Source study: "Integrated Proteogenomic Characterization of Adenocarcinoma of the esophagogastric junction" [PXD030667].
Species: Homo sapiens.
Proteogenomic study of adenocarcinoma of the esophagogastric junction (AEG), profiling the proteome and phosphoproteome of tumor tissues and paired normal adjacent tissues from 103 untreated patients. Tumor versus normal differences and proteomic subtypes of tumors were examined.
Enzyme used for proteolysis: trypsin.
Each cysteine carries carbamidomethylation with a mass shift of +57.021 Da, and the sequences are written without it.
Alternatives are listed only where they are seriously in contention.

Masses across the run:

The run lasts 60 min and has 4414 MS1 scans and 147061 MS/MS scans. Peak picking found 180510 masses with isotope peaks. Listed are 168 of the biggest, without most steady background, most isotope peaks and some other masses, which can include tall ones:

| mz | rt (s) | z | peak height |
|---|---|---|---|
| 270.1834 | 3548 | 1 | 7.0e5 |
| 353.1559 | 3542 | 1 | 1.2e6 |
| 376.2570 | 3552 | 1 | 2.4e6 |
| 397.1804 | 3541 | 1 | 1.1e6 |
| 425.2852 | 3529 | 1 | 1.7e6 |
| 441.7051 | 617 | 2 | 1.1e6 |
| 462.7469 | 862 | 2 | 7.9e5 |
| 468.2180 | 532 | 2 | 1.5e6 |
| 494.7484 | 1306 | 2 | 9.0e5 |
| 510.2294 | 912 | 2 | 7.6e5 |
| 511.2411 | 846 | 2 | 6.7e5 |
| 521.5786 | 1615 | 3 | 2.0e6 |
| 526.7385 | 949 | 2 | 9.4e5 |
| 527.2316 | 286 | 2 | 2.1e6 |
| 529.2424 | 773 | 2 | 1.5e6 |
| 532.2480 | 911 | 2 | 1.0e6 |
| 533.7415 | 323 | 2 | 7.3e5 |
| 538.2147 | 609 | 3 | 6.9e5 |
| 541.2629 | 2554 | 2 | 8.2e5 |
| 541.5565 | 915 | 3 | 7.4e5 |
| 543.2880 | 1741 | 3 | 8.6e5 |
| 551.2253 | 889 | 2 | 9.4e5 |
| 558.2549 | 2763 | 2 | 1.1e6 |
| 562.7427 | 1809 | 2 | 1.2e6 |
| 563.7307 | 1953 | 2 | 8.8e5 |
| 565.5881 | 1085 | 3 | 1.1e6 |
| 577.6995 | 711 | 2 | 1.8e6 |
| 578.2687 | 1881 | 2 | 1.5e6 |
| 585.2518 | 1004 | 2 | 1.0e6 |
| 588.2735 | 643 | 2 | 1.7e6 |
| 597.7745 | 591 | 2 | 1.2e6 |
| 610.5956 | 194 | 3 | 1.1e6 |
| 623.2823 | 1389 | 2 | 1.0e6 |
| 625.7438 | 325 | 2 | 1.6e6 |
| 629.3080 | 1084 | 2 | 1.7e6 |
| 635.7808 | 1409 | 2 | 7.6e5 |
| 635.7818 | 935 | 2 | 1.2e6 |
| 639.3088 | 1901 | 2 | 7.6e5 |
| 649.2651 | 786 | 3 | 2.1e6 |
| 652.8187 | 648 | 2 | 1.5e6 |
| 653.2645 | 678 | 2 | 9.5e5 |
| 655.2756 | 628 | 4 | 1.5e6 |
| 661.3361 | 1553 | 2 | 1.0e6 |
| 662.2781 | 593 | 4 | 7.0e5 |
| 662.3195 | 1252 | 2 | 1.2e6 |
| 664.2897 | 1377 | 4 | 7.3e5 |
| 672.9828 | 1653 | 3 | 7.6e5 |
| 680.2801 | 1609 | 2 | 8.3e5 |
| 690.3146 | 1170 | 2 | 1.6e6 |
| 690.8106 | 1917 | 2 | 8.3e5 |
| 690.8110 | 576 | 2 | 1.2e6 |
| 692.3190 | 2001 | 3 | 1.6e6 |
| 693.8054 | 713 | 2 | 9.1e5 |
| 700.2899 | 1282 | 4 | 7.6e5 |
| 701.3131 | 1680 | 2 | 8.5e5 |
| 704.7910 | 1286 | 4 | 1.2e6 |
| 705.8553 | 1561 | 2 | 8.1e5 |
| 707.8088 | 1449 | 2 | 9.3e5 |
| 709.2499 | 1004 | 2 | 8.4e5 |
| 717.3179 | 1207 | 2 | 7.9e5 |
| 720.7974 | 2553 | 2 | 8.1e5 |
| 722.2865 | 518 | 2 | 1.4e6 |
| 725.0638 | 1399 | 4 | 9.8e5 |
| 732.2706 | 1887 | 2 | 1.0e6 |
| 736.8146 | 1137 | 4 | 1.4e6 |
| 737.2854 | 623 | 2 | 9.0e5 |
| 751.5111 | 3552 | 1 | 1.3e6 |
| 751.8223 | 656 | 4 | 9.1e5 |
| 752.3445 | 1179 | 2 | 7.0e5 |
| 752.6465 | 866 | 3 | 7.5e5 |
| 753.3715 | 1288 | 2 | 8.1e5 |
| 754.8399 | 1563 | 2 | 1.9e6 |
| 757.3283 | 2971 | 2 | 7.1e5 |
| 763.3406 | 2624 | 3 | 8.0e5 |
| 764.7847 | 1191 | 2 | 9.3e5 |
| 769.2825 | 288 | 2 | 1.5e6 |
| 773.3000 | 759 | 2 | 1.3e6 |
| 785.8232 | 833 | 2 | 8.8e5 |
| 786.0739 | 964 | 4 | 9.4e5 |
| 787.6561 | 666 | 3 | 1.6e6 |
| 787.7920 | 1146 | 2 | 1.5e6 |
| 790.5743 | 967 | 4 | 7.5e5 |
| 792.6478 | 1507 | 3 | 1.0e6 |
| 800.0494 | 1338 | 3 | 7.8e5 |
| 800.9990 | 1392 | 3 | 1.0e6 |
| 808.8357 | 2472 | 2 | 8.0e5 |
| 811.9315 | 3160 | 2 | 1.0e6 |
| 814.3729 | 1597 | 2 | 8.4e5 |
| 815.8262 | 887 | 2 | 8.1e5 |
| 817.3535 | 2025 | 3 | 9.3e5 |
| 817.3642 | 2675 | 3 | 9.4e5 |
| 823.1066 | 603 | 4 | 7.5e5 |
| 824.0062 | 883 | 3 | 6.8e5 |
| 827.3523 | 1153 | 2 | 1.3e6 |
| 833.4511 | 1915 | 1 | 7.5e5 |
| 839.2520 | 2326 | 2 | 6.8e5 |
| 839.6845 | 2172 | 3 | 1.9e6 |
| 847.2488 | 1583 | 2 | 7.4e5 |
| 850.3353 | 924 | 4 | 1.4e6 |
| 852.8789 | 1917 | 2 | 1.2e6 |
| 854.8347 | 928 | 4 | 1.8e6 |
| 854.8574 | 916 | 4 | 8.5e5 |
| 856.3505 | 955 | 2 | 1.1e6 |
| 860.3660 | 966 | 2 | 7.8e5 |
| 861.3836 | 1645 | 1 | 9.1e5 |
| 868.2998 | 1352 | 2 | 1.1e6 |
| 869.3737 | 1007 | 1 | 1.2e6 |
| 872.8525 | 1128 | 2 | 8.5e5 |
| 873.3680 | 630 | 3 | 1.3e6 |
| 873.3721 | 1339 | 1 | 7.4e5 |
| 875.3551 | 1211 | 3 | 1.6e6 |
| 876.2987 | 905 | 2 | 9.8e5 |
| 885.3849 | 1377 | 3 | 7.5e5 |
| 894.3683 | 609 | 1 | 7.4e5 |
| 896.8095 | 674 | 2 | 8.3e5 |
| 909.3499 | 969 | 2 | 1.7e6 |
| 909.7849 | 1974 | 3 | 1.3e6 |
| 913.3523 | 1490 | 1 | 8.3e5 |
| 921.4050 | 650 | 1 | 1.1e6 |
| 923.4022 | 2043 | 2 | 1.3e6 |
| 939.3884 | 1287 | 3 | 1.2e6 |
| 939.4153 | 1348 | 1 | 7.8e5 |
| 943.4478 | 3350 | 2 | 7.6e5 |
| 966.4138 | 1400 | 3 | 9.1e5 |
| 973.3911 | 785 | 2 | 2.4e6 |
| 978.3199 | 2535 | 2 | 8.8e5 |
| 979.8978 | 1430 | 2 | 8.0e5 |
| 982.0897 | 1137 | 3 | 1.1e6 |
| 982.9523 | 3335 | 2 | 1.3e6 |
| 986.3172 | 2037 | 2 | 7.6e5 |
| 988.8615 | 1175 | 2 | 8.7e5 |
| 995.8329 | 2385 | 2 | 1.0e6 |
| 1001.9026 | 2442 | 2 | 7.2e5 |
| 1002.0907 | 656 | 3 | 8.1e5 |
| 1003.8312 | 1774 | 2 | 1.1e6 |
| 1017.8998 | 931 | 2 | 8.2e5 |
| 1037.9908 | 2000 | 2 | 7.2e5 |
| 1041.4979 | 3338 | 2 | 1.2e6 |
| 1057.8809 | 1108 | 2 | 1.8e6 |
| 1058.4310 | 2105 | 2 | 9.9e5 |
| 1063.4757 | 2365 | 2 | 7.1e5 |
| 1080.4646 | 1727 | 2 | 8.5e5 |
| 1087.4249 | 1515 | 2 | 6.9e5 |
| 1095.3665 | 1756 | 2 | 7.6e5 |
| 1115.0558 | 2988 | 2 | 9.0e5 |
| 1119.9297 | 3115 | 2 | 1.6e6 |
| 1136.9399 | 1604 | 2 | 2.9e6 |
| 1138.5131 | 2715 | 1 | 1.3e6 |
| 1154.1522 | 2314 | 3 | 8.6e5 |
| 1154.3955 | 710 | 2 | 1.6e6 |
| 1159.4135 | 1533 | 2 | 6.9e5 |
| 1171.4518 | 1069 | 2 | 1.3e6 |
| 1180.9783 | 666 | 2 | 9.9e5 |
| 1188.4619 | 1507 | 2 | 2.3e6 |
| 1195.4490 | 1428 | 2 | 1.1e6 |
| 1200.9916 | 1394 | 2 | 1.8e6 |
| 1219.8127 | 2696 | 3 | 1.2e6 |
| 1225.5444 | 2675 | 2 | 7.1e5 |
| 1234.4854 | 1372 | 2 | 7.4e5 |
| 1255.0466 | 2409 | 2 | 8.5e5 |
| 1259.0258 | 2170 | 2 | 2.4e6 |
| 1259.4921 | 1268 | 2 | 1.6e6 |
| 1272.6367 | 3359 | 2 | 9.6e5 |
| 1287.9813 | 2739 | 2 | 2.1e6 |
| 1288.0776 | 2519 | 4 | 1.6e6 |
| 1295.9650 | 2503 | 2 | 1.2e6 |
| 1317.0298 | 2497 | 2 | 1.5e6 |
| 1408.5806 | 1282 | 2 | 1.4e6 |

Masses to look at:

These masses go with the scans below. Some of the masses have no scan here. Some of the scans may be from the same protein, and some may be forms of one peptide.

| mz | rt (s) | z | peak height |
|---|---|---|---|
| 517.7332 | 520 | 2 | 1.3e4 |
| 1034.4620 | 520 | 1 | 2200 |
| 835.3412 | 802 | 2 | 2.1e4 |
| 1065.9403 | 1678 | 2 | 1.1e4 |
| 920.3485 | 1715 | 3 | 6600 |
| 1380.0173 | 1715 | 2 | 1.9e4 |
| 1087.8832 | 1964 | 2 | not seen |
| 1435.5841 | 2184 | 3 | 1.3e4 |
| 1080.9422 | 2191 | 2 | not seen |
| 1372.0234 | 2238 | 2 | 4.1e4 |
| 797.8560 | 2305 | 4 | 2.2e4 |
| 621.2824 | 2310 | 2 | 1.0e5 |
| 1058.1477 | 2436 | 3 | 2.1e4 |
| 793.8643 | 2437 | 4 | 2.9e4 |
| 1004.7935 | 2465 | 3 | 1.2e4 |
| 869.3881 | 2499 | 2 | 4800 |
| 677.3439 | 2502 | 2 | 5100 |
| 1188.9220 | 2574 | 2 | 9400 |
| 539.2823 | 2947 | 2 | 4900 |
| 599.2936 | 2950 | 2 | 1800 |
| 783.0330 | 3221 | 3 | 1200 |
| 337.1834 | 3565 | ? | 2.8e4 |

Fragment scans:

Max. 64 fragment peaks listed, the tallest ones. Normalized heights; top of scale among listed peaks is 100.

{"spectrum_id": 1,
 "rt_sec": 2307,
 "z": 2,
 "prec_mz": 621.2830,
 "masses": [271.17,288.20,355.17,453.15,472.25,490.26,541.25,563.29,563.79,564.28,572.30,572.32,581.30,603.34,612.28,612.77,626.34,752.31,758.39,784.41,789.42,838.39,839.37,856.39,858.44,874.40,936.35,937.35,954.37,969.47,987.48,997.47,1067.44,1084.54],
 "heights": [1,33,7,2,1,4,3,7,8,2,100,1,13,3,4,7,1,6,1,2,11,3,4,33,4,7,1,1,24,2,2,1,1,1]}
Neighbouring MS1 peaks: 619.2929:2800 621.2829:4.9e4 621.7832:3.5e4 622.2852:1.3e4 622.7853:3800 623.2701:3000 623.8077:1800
Peak labels: y2 +IR (288.20) | y4 +SD (490.26) | y5 +I (603.34) | y6 +W (789.42) | b3 +RES[Phospho] (453.15) | b5 +WI (752.31) | b7 +SD (954.37) | b8 +I (1067.44) | y2-NH3 (271.17) | y4-H2O (472.25) | y7-H3PO4 (858.44) | y8-H3PO4 (987.48) | b3-H3PO4 (355.17) | b4-H3PO4 (541.25) | b7-H3PO4 (856.39) | b7-H2O (936.35) | b8-H3PO4 (969.47) | p-H3PO4++ (572.30) | p-H2O++ (612.28) | p-NH3++ (612.77) | b7-H2O isotope (937.35)
Leading candidate: RES[Phospho]WISDIR (confident)

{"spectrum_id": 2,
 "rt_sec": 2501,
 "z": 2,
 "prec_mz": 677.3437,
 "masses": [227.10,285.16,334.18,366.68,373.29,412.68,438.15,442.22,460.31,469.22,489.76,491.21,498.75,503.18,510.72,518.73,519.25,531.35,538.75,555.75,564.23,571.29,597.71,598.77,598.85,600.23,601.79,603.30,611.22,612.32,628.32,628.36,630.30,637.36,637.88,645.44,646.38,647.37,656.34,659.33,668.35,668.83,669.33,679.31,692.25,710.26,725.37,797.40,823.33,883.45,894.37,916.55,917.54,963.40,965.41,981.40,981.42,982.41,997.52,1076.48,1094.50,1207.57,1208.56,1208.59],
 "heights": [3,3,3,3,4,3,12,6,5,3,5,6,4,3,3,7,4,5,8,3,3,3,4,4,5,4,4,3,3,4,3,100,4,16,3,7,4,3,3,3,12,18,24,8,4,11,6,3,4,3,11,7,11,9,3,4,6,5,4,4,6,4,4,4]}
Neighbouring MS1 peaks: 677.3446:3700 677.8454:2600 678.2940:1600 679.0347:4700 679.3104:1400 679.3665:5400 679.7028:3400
Peak labels: y3 +LLK (373.29) | y4 +S (460.31) | y5 +A (531.35) | y9 (916.55) | b3 +RNS[Phospho] (438.15) | b6 +GSQ (710.26) | b7 +L (823.33) | b8 +A (894.37) | b9 +S (981.42) | b9++ (491.21) | b10 +L (1094.50) | b11 +L (1207.57) | b6-H2O (692.25) | b7-H3PO4 (725.37) | b9-H3PO4 (883.45) | b9-H2O (963.40) | b9-H3PO4++ (442.22) | b10-H2O (1076.48) | b10-H2O++ (538.75) | p-H3PO4++ (628.36) | p-H2O++ (668.35) | p-NH3++ (668.83) | p-NH3++ isotope (669.33)
Leading candidate: RNS[Phospho]GSQLASLLK (fairly confident)

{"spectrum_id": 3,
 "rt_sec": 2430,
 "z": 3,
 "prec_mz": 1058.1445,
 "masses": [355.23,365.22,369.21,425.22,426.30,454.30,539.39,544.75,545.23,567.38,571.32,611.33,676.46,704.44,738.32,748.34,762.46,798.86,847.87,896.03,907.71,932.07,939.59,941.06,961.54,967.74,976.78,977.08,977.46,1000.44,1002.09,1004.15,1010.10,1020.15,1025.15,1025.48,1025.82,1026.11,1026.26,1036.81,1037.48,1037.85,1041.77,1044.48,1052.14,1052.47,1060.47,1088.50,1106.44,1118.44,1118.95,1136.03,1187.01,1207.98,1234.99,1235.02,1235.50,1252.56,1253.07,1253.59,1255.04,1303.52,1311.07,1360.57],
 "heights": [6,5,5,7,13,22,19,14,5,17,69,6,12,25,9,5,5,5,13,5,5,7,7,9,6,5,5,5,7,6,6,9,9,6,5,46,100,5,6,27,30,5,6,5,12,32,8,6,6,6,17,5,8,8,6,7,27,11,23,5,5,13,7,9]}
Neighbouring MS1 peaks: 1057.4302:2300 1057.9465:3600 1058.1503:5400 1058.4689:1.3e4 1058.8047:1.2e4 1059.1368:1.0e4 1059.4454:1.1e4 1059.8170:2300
Peak labels: y5 (571.32) | y6 +S[Phospho] (738.32) | y9 +GRH (1088.50) | y9++ (544.75) | y18++ (1106.44) | y21++ +GEA (1234.99) | y22++ +H (1303.52) | b4 (355.23) | b5 +V (454.30) | b6 +I (567.38) | b7 +H (704.44) | b10 +GEA (961.54) | y23-H3PO4++ (1311.07) | b23-H3PO4++ (1252.56) | a5 (426.30) | a6 (539.39) | p-H3PO4+++ (1025.48) | p-CH4SO+++ (1036.81) | p-H2O+++ (1052.14) | p-NH3+++ (1052.47) | internal-PPMV (425.22) | p-H3PO4+++ isotope (1025.82) | b23-H3PO4++ isotope (1253.07)
Leading candidate: LGLAVIHGEAQCTELDM[Oxidation]DDGRHS[Phospho]PPMVK (fairly confident)

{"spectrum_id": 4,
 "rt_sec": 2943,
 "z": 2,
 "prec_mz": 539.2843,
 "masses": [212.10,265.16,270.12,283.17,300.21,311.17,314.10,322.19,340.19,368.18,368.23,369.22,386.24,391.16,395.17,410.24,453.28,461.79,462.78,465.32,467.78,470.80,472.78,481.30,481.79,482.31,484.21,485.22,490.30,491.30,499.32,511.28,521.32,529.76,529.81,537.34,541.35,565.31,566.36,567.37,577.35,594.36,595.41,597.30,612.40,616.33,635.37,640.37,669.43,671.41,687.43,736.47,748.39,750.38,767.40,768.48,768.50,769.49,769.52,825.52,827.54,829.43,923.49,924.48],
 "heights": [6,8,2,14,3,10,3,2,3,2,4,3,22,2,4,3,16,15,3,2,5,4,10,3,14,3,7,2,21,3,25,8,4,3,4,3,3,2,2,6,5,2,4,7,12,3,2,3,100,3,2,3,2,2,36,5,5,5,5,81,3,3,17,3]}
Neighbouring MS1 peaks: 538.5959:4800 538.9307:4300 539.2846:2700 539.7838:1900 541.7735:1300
Peak labels: y4 (484.21) | y5 +L (597.30) | y7 +GL (767.40) | y9 +GV (923.49) | b3 +GPG (212.10) | b4 +V (311.17) | b7 +GLL (594.36) | y4-H3PO4 (386.24) | y5-H3PO4 (499.32) | y6-H3PO4 (612.40) | y7-H3PO4 (669.43) | y7-NH3 (750.38) | y8-H3PO4 (768.50) | y9-H3PO4 (825.52) | y10-H3PO4++ (461.79) | a4 (283.17) | a7 (566.36) | p-H3PO4++ (490.30) | internal-PGVGLL (537.34)
Leading candidate: GPGVGLLGIS[Phospho]K (confident)

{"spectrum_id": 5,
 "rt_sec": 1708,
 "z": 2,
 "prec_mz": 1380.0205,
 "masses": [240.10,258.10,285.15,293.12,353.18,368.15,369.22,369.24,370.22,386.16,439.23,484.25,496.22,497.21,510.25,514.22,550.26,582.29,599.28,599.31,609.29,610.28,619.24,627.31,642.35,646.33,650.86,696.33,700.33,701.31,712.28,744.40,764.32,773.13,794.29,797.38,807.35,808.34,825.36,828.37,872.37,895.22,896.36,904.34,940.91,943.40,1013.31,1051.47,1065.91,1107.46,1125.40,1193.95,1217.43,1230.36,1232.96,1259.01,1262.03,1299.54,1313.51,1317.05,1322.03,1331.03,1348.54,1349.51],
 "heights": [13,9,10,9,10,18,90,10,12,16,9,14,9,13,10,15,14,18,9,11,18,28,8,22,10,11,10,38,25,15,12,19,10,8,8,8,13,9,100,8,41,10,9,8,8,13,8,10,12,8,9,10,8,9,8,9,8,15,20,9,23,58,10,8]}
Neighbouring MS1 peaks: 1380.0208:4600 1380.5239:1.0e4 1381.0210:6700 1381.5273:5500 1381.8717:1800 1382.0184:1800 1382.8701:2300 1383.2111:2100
Peak labels: y3 +PPR (369.22) | y4 +D (484.25) | y5 +D (599.28) | y6 +T (700.33) | y8 +GD (872.37) | y9 +A (943.40) | y12 +EM[Oxidation]E (1348.54) | b4 (386.16) | b5 +Q (514.22) | b6 +L (627.31) | b4-H2O (368.15) | b5-H2O (496.22) | b6-H2O (609.29) | b6-NH3 (610.28) | b7-H3PO4 (696.33) | b8-H3PO4 (825.36) | b10-H3PO4 (1051.47) | b12-H3PO4 (1313.51) | p-H3PO4++ (1331.03)
Leading candidate: AGEQQLS[Phospho]EPEDM[Oxidation]EM[Oxidation]EAGDTDDPPR (confident)

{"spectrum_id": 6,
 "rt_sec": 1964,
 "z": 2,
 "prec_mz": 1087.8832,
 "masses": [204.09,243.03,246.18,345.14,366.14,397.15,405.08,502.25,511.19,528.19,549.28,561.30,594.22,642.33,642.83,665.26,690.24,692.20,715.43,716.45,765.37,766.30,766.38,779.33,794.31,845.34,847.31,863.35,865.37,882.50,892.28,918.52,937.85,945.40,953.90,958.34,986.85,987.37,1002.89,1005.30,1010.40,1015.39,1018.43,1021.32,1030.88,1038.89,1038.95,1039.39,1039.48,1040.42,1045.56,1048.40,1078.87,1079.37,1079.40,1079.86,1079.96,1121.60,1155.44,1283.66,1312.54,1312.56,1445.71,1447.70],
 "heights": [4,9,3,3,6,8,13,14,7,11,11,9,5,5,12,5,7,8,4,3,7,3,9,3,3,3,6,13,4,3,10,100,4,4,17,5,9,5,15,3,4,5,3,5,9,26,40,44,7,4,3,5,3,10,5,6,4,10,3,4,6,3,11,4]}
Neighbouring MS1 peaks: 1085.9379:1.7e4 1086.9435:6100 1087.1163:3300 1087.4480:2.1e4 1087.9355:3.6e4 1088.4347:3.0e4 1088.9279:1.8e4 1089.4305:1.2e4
Peak labels: y4 (549.28) | y6 +DD (779.33) | y15++ (958.34) | y16++ +G (986.85) | b4 (397.15) | b5 +N (511.19) | b6 +T[Phospho] (692.20) | b8 +AE (892.28) | b9 +E (1021.32) | y16-H3PO4++ (937.85) | b6-H3PO4 (594.22) | b7-H3PO4 (665.26) | b8-H3PO4 (794.31) | p-H3PO4++ (1038.89) | p-H2O++ (1078.87) | p-NH3++ (1079.37) | p-H3PO4++ isotope (1039.39)
Leading candidate: SDGHNT[Phospho]AEEDMEDDTSWR (confident)

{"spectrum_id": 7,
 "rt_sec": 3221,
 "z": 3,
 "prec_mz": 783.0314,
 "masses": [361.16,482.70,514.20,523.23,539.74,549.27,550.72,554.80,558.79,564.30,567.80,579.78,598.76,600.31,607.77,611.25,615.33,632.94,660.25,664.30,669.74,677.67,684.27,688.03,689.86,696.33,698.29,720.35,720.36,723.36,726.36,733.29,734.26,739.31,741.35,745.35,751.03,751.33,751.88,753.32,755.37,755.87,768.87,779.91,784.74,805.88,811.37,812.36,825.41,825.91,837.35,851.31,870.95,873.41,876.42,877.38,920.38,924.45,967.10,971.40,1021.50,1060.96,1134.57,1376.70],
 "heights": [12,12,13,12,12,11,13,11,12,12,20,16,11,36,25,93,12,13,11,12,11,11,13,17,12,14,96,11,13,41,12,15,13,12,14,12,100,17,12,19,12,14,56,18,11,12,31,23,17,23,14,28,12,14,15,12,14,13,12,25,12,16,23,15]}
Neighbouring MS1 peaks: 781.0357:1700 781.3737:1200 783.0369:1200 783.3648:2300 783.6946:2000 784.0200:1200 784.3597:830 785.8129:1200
Peak labels: y4 (514.20) | y5 +P (611.25) | y6 +S (698.29) | y7 +L (811.37) | y8 +C (971.40) | y9++ +E (550.72) | y18++ (1060.96) | b9 (1021.50) | b10 +L (1134.57) | b10++ (567.80) | b12 +LE (1376.70) | b13++ +C (768.87) | b14++ +L (825.41) | y6-H3PO4 (600.31) | y8-H3PO4 (873.41) | y10-NH3++ (598.76) | b10-H2O++ (558.79) | b11-H2O++ (615.33) | b14++ isotope (825.91)
Leading candidate: IIGVHQEDELLECLSPATS[Phospho]R (leaning); or IIGVHQEDELLECLSPAT[Phospho]SR (doubtful)
Same sequence; the site is what is uncertain.

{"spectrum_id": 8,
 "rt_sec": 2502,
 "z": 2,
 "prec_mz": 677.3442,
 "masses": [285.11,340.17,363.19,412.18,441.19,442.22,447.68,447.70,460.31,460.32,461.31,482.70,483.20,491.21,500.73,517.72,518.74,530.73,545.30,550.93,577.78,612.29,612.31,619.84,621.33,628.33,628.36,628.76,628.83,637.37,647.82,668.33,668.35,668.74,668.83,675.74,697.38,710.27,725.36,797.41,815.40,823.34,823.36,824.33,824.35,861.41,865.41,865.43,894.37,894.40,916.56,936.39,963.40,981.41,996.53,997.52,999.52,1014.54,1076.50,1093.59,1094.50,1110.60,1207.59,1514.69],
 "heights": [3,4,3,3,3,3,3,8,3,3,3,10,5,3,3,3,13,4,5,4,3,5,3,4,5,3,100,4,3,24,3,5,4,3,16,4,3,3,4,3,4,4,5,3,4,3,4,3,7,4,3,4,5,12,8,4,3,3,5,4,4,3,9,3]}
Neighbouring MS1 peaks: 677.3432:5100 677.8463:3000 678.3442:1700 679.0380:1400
The same precursor as scan 2 and at about the same time. The peaks in common include scan 2's b7, b8, b9, b9++, b10, b11, y4 and y9.
Peak labels: y4 (460.31) | y9 (916.56) | b6 (710.27) | b7 +L (823.34) | b7++ (412.18) | b8 +A (894.37) | b8++ (447.70) | b9 +S (981.41) | b9++ (491.21) | b10 +L (1094.50) | b11 +L (1207.59) | b3-H3PO4 (340.17) | b6-H3PO4 (612.29) | b7-H3PO4 (725.36) | b7-H3PO4++ (363.19) | b9-H2O (963.40) | b9-H3PO4++ (442.22) | b9-NH3++ (482.70) | b10-H3PO4 (996.53) | b10-H2O (1076.50) | p-H3PO4++ (628.36) | p-H2O++ (668.35) | p-NH3++ (668.83)
Leading candidate: RNS[Phospho]GSQLASLLK (confident)

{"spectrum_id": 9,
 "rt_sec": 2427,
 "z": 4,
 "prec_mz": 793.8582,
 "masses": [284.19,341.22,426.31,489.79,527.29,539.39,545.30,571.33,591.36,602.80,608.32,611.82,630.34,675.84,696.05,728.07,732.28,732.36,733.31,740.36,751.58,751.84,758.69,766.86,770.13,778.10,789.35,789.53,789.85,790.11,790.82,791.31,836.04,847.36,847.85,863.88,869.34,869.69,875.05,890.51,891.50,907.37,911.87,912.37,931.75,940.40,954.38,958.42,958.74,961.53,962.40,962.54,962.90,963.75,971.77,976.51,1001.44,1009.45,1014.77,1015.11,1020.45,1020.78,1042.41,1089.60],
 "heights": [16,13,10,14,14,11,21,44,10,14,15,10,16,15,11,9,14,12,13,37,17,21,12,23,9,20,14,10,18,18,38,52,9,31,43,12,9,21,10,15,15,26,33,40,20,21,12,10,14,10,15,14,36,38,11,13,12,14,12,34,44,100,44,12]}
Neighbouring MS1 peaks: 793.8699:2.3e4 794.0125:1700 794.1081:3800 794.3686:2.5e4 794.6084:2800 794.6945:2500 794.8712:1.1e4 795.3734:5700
Peak labels: y5 (571.33) | y12++ (733.31) | y13++ +D (790.82) | y14++ +L (847.36) | y15++ +E (911.87) | y16++ +T (962.40) | y17++ +C (1042.41) | y22+++ (869.34) | y25+++ +AVI (963.75) | y26+++ +L (1001.44) | y27+++ +G (1020.45) | b3 +LGL (284.19) | b9 (890.51) | b10 +A (961.53) | b11 +Q (1089.60) | b11++ (545.30) | b13++ +CT (675.84) | b14++ +E (740.36) | b27+++ (1009.45) | p-H2O++++ (789.35) | internal-GLAV (341.22) | y13++ isotope (791.31) | y14++ isotope (847.85) | y15++ isotope (912.37) | y27+++ isotope (1020.78)
Leading candidate: LGLAVIHGEAQCTELDM[Oxidation]DDGRHS[Phospho]PPMVK (fairly confident)

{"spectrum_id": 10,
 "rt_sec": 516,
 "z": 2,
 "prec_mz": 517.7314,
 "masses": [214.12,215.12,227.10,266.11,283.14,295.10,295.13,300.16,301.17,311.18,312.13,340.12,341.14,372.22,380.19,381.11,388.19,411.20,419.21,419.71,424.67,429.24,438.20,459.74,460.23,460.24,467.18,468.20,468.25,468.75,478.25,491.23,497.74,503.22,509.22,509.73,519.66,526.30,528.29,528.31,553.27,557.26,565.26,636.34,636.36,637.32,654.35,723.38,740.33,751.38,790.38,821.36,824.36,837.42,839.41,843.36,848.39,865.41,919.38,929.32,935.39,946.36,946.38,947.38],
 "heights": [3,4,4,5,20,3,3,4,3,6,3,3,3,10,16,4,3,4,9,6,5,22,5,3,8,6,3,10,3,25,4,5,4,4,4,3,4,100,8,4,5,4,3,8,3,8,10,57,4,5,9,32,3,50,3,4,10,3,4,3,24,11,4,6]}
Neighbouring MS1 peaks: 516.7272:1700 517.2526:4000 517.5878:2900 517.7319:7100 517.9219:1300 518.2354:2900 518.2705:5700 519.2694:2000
Peak labels: y3 +PQK (372.22) | y4 +G (429.24) | y5 +P (526.30) | y6 +Q (654.35) | y7 +S[Phospho] (821.36) | y8 +N (935.39) | y8++ (468.20) | b2 +VN (214.12) | b3 +S[Phospho] (381.11) | y6-NH3 (637.32) | y7-H3PO4 (723.38) | y8-H3PO4 (837.42) | y8-H3PO4++ (419.21) | b3-H3PO4 (283.14) | b4-H3PO4 (411.20) | b6-H3PO4 (565.26) | b8-H3PO4 (790.38) | p-H3PO4++ (468.75) | p-NH3++ (509.22) | internal-QPGP (380.19)
Leading candidate: VNS[Phospho]QPGPQK (confident)

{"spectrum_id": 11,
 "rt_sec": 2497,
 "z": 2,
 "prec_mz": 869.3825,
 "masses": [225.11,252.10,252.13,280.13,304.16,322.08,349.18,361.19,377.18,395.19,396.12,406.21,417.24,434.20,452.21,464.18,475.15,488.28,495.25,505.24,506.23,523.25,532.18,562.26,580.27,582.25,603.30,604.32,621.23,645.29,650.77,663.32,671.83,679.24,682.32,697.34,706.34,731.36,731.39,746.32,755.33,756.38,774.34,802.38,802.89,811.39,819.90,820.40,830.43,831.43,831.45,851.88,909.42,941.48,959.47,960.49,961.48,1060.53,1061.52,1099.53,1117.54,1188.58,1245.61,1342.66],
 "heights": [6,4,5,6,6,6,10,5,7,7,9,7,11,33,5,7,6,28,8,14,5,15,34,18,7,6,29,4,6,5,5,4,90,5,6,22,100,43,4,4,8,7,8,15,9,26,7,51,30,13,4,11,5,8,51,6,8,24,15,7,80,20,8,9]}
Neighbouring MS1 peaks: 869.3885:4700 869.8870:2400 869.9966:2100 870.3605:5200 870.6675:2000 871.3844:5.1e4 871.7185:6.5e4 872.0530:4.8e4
Peak labels: y2 +ER (304.16) | y3 +L (417.24) | y4 +A (488.28) | y5 +D (603.30) | y6 +Q (731.36) | y7 +V (830.43) | y8 +E (959.47) | y9 +T (1060.53) | y10 +G (1117.54) | y11 +A (1188.58) | y12 +G (1245.61) | y13 +P (1342.66) | y13++ (671.83) | y14++ +S[Phospho] (755.33) | b3 +EVS[Phospho] (396.12) | b6 +PGA (621.23) | y10-H2O (1099.53) | y13-NH3++ (663.32) | y14-H3PO4++ (706.34) | y14-H2O++ (746.32) | b4-H3PO4 (395.19) | b4-H2O (475.15) | b5-H3PO4 (452.21) | b5-H2O (532.18) | b6-H3PO4 (523.25) | b7-H3PO4 (580.27) | b10-H3PO4 (909.42) | p-H3PO4++ (820.40) | internal-S[Phospho]PG (322.08)
Leading candidate: EVS[Phospho]PGAGTEVQDALER (confident)

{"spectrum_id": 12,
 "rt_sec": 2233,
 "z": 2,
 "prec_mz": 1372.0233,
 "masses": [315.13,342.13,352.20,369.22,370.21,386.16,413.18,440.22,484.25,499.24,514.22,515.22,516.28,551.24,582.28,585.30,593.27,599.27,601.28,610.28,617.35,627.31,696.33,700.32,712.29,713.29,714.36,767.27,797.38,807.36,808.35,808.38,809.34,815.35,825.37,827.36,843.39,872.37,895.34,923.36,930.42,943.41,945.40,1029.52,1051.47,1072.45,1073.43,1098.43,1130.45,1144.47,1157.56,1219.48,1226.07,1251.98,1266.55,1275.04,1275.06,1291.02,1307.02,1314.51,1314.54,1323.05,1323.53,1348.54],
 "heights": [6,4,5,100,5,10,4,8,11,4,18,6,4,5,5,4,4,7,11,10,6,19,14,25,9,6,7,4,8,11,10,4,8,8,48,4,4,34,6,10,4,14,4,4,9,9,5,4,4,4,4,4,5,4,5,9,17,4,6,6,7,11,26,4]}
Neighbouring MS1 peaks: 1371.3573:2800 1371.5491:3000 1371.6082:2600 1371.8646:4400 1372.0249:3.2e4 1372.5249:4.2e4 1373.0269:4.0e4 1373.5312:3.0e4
Relative to scan 5, the neutral mass is about 15.99 Da lighter. Recurring here: that scan's b6, y3, y4, y5, y6, y8, y9 and y12.
Peak labels: y3 +PPR (369.22) | y4 +D (484.25) | y5 +D (599.27) | y6 +T (700.32) | y7 +D (815.35) | y8 +G (872.37) | y9 +A (943.41) | y10 +E (1072.45) | y11 +M[Oxidation] (1219.48) | y12 +E (1348.54) | b4 (386.16) | b5 +Q (514.22) | b6 +L (627.31) | b8 +S[Phospho]E (923.36) | y3-NH3 (352.20) | y20-H3PO4++ (1130.45) | b6-NH3 (610.28) | b7-H3PO4 (696.33) | b8-H3PO4 (825.37) | b10-H3PO4 (1051.47) | p-H3PO4++ (1323.05) | internal-GEQ (315.13) | internal-PED (342.13) | internal-QQL (370.21)
Leading candidate: AGEQQLS[Phospho]EPEDMEM[Oxidation]EAGDTDDPPR (confident)

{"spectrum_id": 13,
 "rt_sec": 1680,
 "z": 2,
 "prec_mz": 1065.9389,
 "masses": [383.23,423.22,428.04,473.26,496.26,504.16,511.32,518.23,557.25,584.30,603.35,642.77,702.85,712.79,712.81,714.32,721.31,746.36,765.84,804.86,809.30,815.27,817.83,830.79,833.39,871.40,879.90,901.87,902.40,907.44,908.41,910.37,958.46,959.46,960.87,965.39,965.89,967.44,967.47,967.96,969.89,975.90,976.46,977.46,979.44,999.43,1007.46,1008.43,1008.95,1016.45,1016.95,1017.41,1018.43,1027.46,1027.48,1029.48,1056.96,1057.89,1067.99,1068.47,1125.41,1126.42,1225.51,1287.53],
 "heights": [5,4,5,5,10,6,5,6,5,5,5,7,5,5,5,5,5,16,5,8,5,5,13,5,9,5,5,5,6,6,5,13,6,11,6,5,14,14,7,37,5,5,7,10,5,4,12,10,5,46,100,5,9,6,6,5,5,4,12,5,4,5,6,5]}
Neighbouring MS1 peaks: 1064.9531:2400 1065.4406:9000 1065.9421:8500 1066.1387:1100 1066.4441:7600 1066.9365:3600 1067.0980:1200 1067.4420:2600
Peak labels: nothing assigned
Leading candidate: no peptide assigned

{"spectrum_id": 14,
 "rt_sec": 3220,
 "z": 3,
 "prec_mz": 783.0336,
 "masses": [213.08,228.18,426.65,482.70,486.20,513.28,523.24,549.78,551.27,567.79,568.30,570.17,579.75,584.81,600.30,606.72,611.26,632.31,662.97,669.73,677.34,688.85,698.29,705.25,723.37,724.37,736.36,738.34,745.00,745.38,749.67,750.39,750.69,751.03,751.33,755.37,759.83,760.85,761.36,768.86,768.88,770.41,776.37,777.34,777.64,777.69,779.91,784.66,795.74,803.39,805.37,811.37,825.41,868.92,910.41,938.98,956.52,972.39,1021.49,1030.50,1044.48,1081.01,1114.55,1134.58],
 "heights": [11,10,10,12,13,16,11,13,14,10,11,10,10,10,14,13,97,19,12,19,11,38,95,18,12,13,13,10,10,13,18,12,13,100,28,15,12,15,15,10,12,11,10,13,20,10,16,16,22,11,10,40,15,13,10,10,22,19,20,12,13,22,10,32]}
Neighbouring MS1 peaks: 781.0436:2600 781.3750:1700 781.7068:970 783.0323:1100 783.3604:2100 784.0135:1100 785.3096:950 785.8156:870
Peak labels: y5 (611.26) | y6 +S (698.29) | y7 +L (811.37) | y8++ +C (486.20) | b9 (1021.49) | b10 +L (1134.58) | b10++ (567.79) | b12++ +LE (688.85) | b13++ +C (768.88) | b14++ +L (825.41) | b15++ +S (868.92) | y3-H2O++ (213.08) | y5-H3PO4 (513.28) | y6-H3PO4 (600.30) | y13-NH3++ (777.34) | p-H3PO4+++ (750.39)
Leading candidate: IIGVHQEDELLECLSPATS[Phospho]R (tentative); or IIGVHQEDELLECLSPAT[Phospho]SR (doubtful)
Same sequence; the site is what is uncertain.

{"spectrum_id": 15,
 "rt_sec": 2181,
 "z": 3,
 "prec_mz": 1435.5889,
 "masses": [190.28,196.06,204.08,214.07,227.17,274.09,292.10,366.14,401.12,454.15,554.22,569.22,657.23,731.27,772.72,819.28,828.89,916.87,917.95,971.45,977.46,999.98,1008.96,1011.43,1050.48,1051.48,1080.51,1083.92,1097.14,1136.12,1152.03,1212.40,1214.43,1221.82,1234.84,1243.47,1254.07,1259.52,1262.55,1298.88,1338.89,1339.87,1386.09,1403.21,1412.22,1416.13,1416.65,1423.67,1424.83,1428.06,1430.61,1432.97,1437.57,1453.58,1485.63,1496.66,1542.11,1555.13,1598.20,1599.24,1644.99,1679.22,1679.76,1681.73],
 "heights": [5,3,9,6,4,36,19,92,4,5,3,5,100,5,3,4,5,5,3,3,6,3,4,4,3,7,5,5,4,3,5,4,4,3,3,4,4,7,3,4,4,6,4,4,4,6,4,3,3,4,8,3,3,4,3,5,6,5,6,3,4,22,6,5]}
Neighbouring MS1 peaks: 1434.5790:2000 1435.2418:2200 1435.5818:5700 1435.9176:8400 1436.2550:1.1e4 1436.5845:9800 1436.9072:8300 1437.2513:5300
Peak labels: nothing assigned
Leading candidate: not identified

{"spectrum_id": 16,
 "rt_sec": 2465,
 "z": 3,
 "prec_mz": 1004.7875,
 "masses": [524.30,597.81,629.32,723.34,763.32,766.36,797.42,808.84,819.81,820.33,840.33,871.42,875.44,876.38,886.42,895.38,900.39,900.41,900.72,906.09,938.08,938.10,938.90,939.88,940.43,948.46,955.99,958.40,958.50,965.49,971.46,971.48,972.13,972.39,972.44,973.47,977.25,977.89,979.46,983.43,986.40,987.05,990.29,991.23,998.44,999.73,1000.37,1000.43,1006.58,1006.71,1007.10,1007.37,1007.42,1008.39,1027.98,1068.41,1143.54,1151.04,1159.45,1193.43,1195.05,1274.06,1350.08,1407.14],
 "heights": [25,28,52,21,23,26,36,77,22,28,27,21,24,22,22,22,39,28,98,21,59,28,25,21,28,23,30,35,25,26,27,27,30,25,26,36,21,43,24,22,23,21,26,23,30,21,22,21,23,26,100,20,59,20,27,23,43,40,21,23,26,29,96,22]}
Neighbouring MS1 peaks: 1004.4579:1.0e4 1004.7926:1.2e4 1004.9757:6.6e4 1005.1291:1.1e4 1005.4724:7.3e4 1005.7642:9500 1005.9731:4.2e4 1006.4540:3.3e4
Peak labels: y6 (629.32) | y8 +VS[Phospho] (895.38) | y14++ (766.36) | y19++ (979.46) | y20++ +P (1027.98) | b8 (958.40) | y8-H3PO4 (797.42) | b22-H3PO4++ (1143.54) | p-H3PO4+++ (972.13)
Leading candidate: HISESCPFPSPGGQLAEVHSVS[Phospho]PEQGAK (tentative); or HISESCPFPSPGGQLAEVHS[Phospho]VSPEQGAK (doubtful)
Same sequence; the site is what is uncertain.

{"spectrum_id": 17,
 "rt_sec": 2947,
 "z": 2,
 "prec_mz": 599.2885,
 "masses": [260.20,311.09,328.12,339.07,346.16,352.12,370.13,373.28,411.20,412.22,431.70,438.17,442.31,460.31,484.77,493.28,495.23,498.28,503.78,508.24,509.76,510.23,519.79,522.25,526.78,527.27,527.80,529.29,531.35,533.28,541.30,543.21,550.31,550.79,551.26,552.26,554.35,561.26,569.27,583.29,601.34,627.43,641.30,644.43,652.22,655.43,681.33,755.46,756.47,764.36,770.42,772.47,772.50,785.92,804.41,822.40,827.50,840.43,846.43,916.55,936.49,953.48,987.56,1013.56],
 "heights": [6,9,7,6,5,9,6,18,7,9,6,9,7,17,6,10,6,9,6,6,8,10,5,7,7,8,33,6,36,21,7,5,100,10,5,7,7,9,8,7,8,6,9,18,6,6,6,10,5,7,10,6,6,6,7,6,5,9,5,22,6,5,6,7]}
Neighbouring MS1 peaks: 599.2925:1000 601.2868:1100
Compared with scan 2, the neutral mass is about 156.11 Da lighter. The peaks in common include scan 2's y3, y4, y5 and y9.
Peak labels: y2 +LK (260.20) | y3 +L (373.28) | y4 +S (460.31) | y5 +A (531.35) | y6 +L (644.43) | y7 +Q (772.50) | y9 +GS (916.55) | b3 +NS[Phospho]G (339.07) | y4-H2O (442.31) | y7-NH3 (755.46) | y10-H3PO4++ (493.28) | b4-H3PO4 (328.12) | b6-H3PO4 (569.27) | b9-H3PO4 (840.43) | p-H3PO4++ (550.31)
Leading candidate: NS[Phospho]GSQLASLLK (confident)

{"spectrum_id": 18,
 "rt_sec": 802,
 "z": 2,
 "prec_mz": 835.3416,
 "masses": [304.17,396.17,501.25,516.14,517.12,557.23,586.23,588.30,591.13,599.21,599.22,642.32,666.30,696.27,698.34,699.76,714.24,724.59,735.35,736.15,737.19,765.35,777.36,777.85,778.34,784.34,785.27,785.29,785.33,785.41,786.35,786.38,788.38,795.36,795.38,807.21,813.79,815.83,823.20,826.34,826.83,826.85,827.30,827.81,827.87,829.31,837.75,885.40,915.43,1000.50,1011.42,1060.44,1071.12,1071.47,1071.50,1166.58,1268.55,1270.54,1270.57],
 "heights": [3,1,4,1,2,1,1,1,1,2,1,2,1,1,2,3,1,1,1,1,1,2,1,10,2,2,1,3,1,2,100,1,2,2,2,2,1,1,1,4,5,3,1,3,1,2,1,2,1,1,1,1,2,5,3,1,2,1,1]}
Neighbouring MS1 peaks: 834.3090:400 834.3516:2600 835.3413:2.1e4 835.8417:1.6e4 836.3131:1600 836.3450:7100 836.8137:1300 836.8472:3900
Peak labels: y2 +ER (304.17) | y5 +AGS[Phospho] (599.22) | y6 +D (714.24) | y7 +A (785.29) | b5 (642.32) | b7 +QD (885.40) | b9 +AD (1071.47) | y5-H3PO4 (501.25) | b12-H3PO4 (1268.55) | p-H3PO4++ (786.35) | p-H2O++ (826.34) | p-NH3++ (826.83)
Leading candidate: RDLQEQDADAGS[Phospho]ER (tentative)

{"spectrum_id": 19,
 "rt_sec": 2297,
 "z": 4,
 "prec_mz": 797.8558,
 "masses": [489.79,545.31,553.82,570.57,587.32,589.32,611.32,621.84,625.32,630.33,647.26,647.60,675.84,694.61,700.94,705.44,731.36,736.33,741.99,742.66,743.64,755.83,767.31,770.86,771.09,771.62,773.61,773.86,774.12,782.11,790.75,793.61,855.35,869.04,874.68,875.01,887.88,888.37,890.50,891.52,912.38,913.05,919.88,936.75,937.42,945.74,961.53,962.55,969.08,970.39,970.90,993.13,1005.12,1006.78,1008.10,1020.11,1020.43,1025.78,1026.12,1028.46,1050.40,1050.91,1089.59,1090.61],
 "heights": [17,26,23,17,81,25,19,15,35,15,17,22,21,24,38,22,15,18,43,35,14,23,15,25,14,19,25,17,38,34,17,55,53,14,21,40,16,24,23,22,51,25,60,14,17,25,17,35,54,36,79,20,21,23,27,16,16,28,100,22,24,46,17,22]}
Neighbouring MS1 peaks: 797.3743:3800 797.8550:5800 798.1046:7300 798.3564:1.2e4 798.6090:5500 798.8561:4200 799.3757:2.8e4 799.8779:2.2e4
Against scan 9, this peptide measures about 15.99 Da heavier. Recurring here: scan 9's b9, b10, b11, b11++ and b13++. Moved by the same mass, divided by the ion's charge: that scan's y5 to 587.32, y14++ to 855.35, y15++ to 919.88, y16++ to 970.39, y17++ to 1050.40.
Peak labels: y5 (587.32) | y14++ (855.35) | y14+++ (570.57) | y15++ +E (919.88) | y16++ +T (970.39) | y16+++ (647.26) | y17++ +C (1050.40) | y22+++ (874.68) | y23+++ +I (912.38) | y25+++ +AV (969.08) | y26+++ +L (1006.78) | y27+++ +G (1025.78) | b9 (890.50) | b10 +A (961.53) | b11 +Q (1089.59) | b11++ (545.31) | b12++ +C (625.32) | b13++ +T (675.84) | b14-H2O++ (731.36) | p-NH3++++ (793.61) | y22+++ isotope (875.01) | y17++ isotope (1050.91)
Leading candidate: LGLAVIHGEAQCTELDM[Oxidation]DDGRHS[Phospho]PPM[Oxidation]VK (fairly confident)

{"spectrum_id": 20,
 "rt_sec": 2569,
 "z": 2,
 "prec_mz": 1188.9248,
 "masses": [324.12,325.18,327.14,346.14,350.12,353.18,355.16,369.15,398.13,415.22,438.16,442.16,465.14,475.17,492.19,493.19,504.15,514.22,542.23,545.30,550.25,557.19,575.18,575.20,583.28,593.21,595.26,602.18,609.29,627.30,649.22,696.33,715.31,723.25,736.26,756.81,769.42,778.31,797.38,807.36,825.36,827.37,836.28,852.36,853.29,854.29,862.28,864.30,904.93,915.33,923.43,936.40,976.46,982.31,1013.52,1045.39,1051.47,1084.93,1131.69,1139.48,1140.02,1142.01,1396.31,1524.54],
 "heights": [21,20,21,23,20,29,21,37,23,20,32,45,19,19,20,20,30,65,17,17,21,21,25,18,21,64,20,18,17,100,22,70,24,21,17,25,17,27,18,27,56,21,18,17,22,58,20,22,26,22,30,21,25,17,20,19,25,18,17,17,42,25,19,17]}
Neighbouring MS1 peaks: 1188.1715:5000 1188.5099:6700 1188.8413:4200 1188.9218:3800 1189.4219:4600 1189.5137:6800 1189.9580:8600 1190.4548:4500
Against scan 12, the neutral mass is about 366.20 Da lighter. Shared peaks include that scan's b5 and b6. Shifted by that mass: that scan's y11 to 853.29 (y8 here).
Peak labels: y3 +TDD (350.12) | y4 +D (465.14) | y6 +AG (593.21) | y8 +ME (853.29) | y9 +E (982.31) | b5 (514.22) | b6 +L (627.30) | b13 (1524.54) | y5-H2O (504.15) | y6-H2O (575.20) | b4-NH3 (369.15) | b6-H2O (609.29) | b7-H3PO4 (696.33) | b8-H3PO4 (825.36) | b10-H3PO4 (1051.47)
Leading candidate: AGEQQLS[Phospho]EPEDMEMEAGDTDD (fairly confident)

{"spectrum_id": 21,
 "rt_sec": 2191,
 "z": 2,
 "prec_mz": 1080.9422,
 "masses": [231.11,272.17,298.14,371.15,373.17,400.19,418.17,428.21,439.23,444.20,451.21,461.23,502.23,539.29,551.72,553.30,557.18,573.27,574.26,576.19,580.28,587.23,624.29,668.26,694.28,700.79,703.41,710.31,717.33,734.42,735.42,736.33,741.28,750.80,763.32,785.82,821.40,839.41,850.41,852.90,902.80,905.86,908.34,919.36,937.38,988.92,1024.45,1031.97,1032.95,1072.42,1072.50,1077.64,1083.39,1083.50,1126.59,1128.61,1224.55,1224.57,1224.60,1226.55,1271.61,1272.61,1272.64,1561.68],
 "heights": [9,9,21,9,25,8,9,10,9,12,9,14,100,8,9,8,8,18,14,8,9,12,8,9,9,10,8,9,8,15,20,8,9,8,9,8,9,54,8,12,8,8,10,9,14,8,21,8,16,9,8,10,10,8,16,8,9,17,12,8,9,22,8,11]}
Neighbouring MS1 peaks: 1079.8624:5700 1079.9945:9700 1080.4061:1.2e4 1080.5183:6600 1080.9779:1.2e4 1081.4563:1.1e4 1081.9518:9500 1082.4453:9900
Peak labels: y5 (502.23) | y6 +A (573.27) | b15-H3PO4++ (710.31) | b17-H3PO4 (1561.68) | p-H3PO4++ (1031.97) | p-NH3++ (1072.42)
Leading candidate: SSRDSSAGSDTS[Phospho]LEGAAPMGPT (doubtful); or S[Phospho]SRDSSAGSDTSLEGAAPMGPT (doubtful); or SSRDSSAGS[Phospho]DTSLEGAAPMGPT (doubtful); or SSRDSSAGSDT[Phospho]SLEGAAPMGPT (doubtful)
Same sequence; the site is what is uncertain.

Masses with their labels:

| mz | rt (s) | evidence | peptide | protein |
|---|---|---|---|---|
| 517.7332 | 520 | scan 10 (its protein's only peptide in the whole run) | VNS[Phospho]QPGPQK | UBASH3B (rests on one peptide) |
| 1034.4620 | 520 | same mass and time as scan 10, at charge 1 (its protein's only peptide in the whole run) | VNS[Phospho]QPGPQK | UBASH3B (rests on one peptide) |
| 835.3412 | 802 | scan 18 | RDLQEQDADAGS[Phospho]ER (only a guess) | DHX57, if the peptide is right |
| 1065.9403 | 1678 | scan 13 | not assigned | - |
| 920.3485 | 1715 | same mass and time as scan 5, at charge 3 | AGEQQLS[Phospho]EPEDM[Oxidation]EM[Oxidation]EAGDTDDPPR | USP7 |
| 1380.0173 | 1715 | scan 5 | AGEQQLS[Phospho]EPEDM[Oxidation]EM[Oxidation]EAGDTDDPPR | USP7 |
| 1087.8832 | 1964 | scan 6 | SDGHNT[Phospho]AEEDMEDDTSWR | USP7 |
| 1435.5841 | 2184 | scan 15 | not assigned | - |
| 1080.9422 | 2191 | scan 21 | SSRDSSAGSDTS[Phospho]LEGAAPMGPT (only a guess) | SARM1, if the peptide is right |
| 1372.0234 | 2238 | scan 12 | AGEQQLS[Phospho]EPEDMEM[Oxidation]EAGDTDDPPR | USP7 |
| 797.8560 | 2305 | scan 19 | LGLAVIHGEAQCTELDM[Oxidation]DDGRHS[Phospho]PPM[Oxidation]VK | PRPSAP1 |
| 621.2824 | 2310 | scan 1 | RES[Phospho]WISDIR | CORO7 |
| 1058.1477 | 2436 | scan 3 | LGLAVIHGEAQCTELDM[Oxidation]DDGRHS[Phospho]PPMVK | PRPSAP1 |
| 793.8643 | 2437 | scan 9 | LGLAVIHGEAQCTELDM[Oxidation]DDGRHS[Phospho]PPMVK | PRPSAP1 |
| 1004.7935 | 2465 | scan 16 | HISESCPFPSPGGQLAEVHSVS[Phospho]PEQGAK (uncertain) | DDX59, if the peptide is right |
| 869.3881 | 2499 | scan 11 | EVS[Phospho]PGAGTEVQDALER | SARM1 |
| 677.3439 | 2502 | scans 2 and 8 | RNS[Phospho]GSQLASLLK | SARM1 |
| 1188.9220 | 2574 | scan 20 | AGEQQLS[Phospho]EPEDMEMEAGDTDD | USP7 |
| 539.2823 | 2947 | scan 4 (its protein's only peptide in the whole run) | GPGVGLLGIS[Phospho]K | ACOT1 (or a close relative) (rests on one peptide) |
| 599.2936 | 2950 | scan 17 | NS[Phospho]GSQLASLLK | SARM1 |
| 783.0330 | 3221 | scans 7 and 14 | IIGVHQEDELLECLSPATS[Phospho]R (site uncertain) | USP7 |
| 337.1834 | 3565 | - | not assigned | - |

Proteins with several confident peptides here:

- Scans 2, 8, 11 and 17: 3 peptides of NAD(+) hydrolase SARM1 (SARM1, Q6SZW1). These scans cover residues 52-67 and 570-581 of its 724 residues. Scan 21 may belong here too.
- Scans 5, 6, 7, 12, 14 and 20: 4 peptides of Ubiquitin carboxyl-terminal hydrolase 7 (USP7, Q93009). These scans cover residues 12-35, 49-66 and 949-968 of its 1102 residues.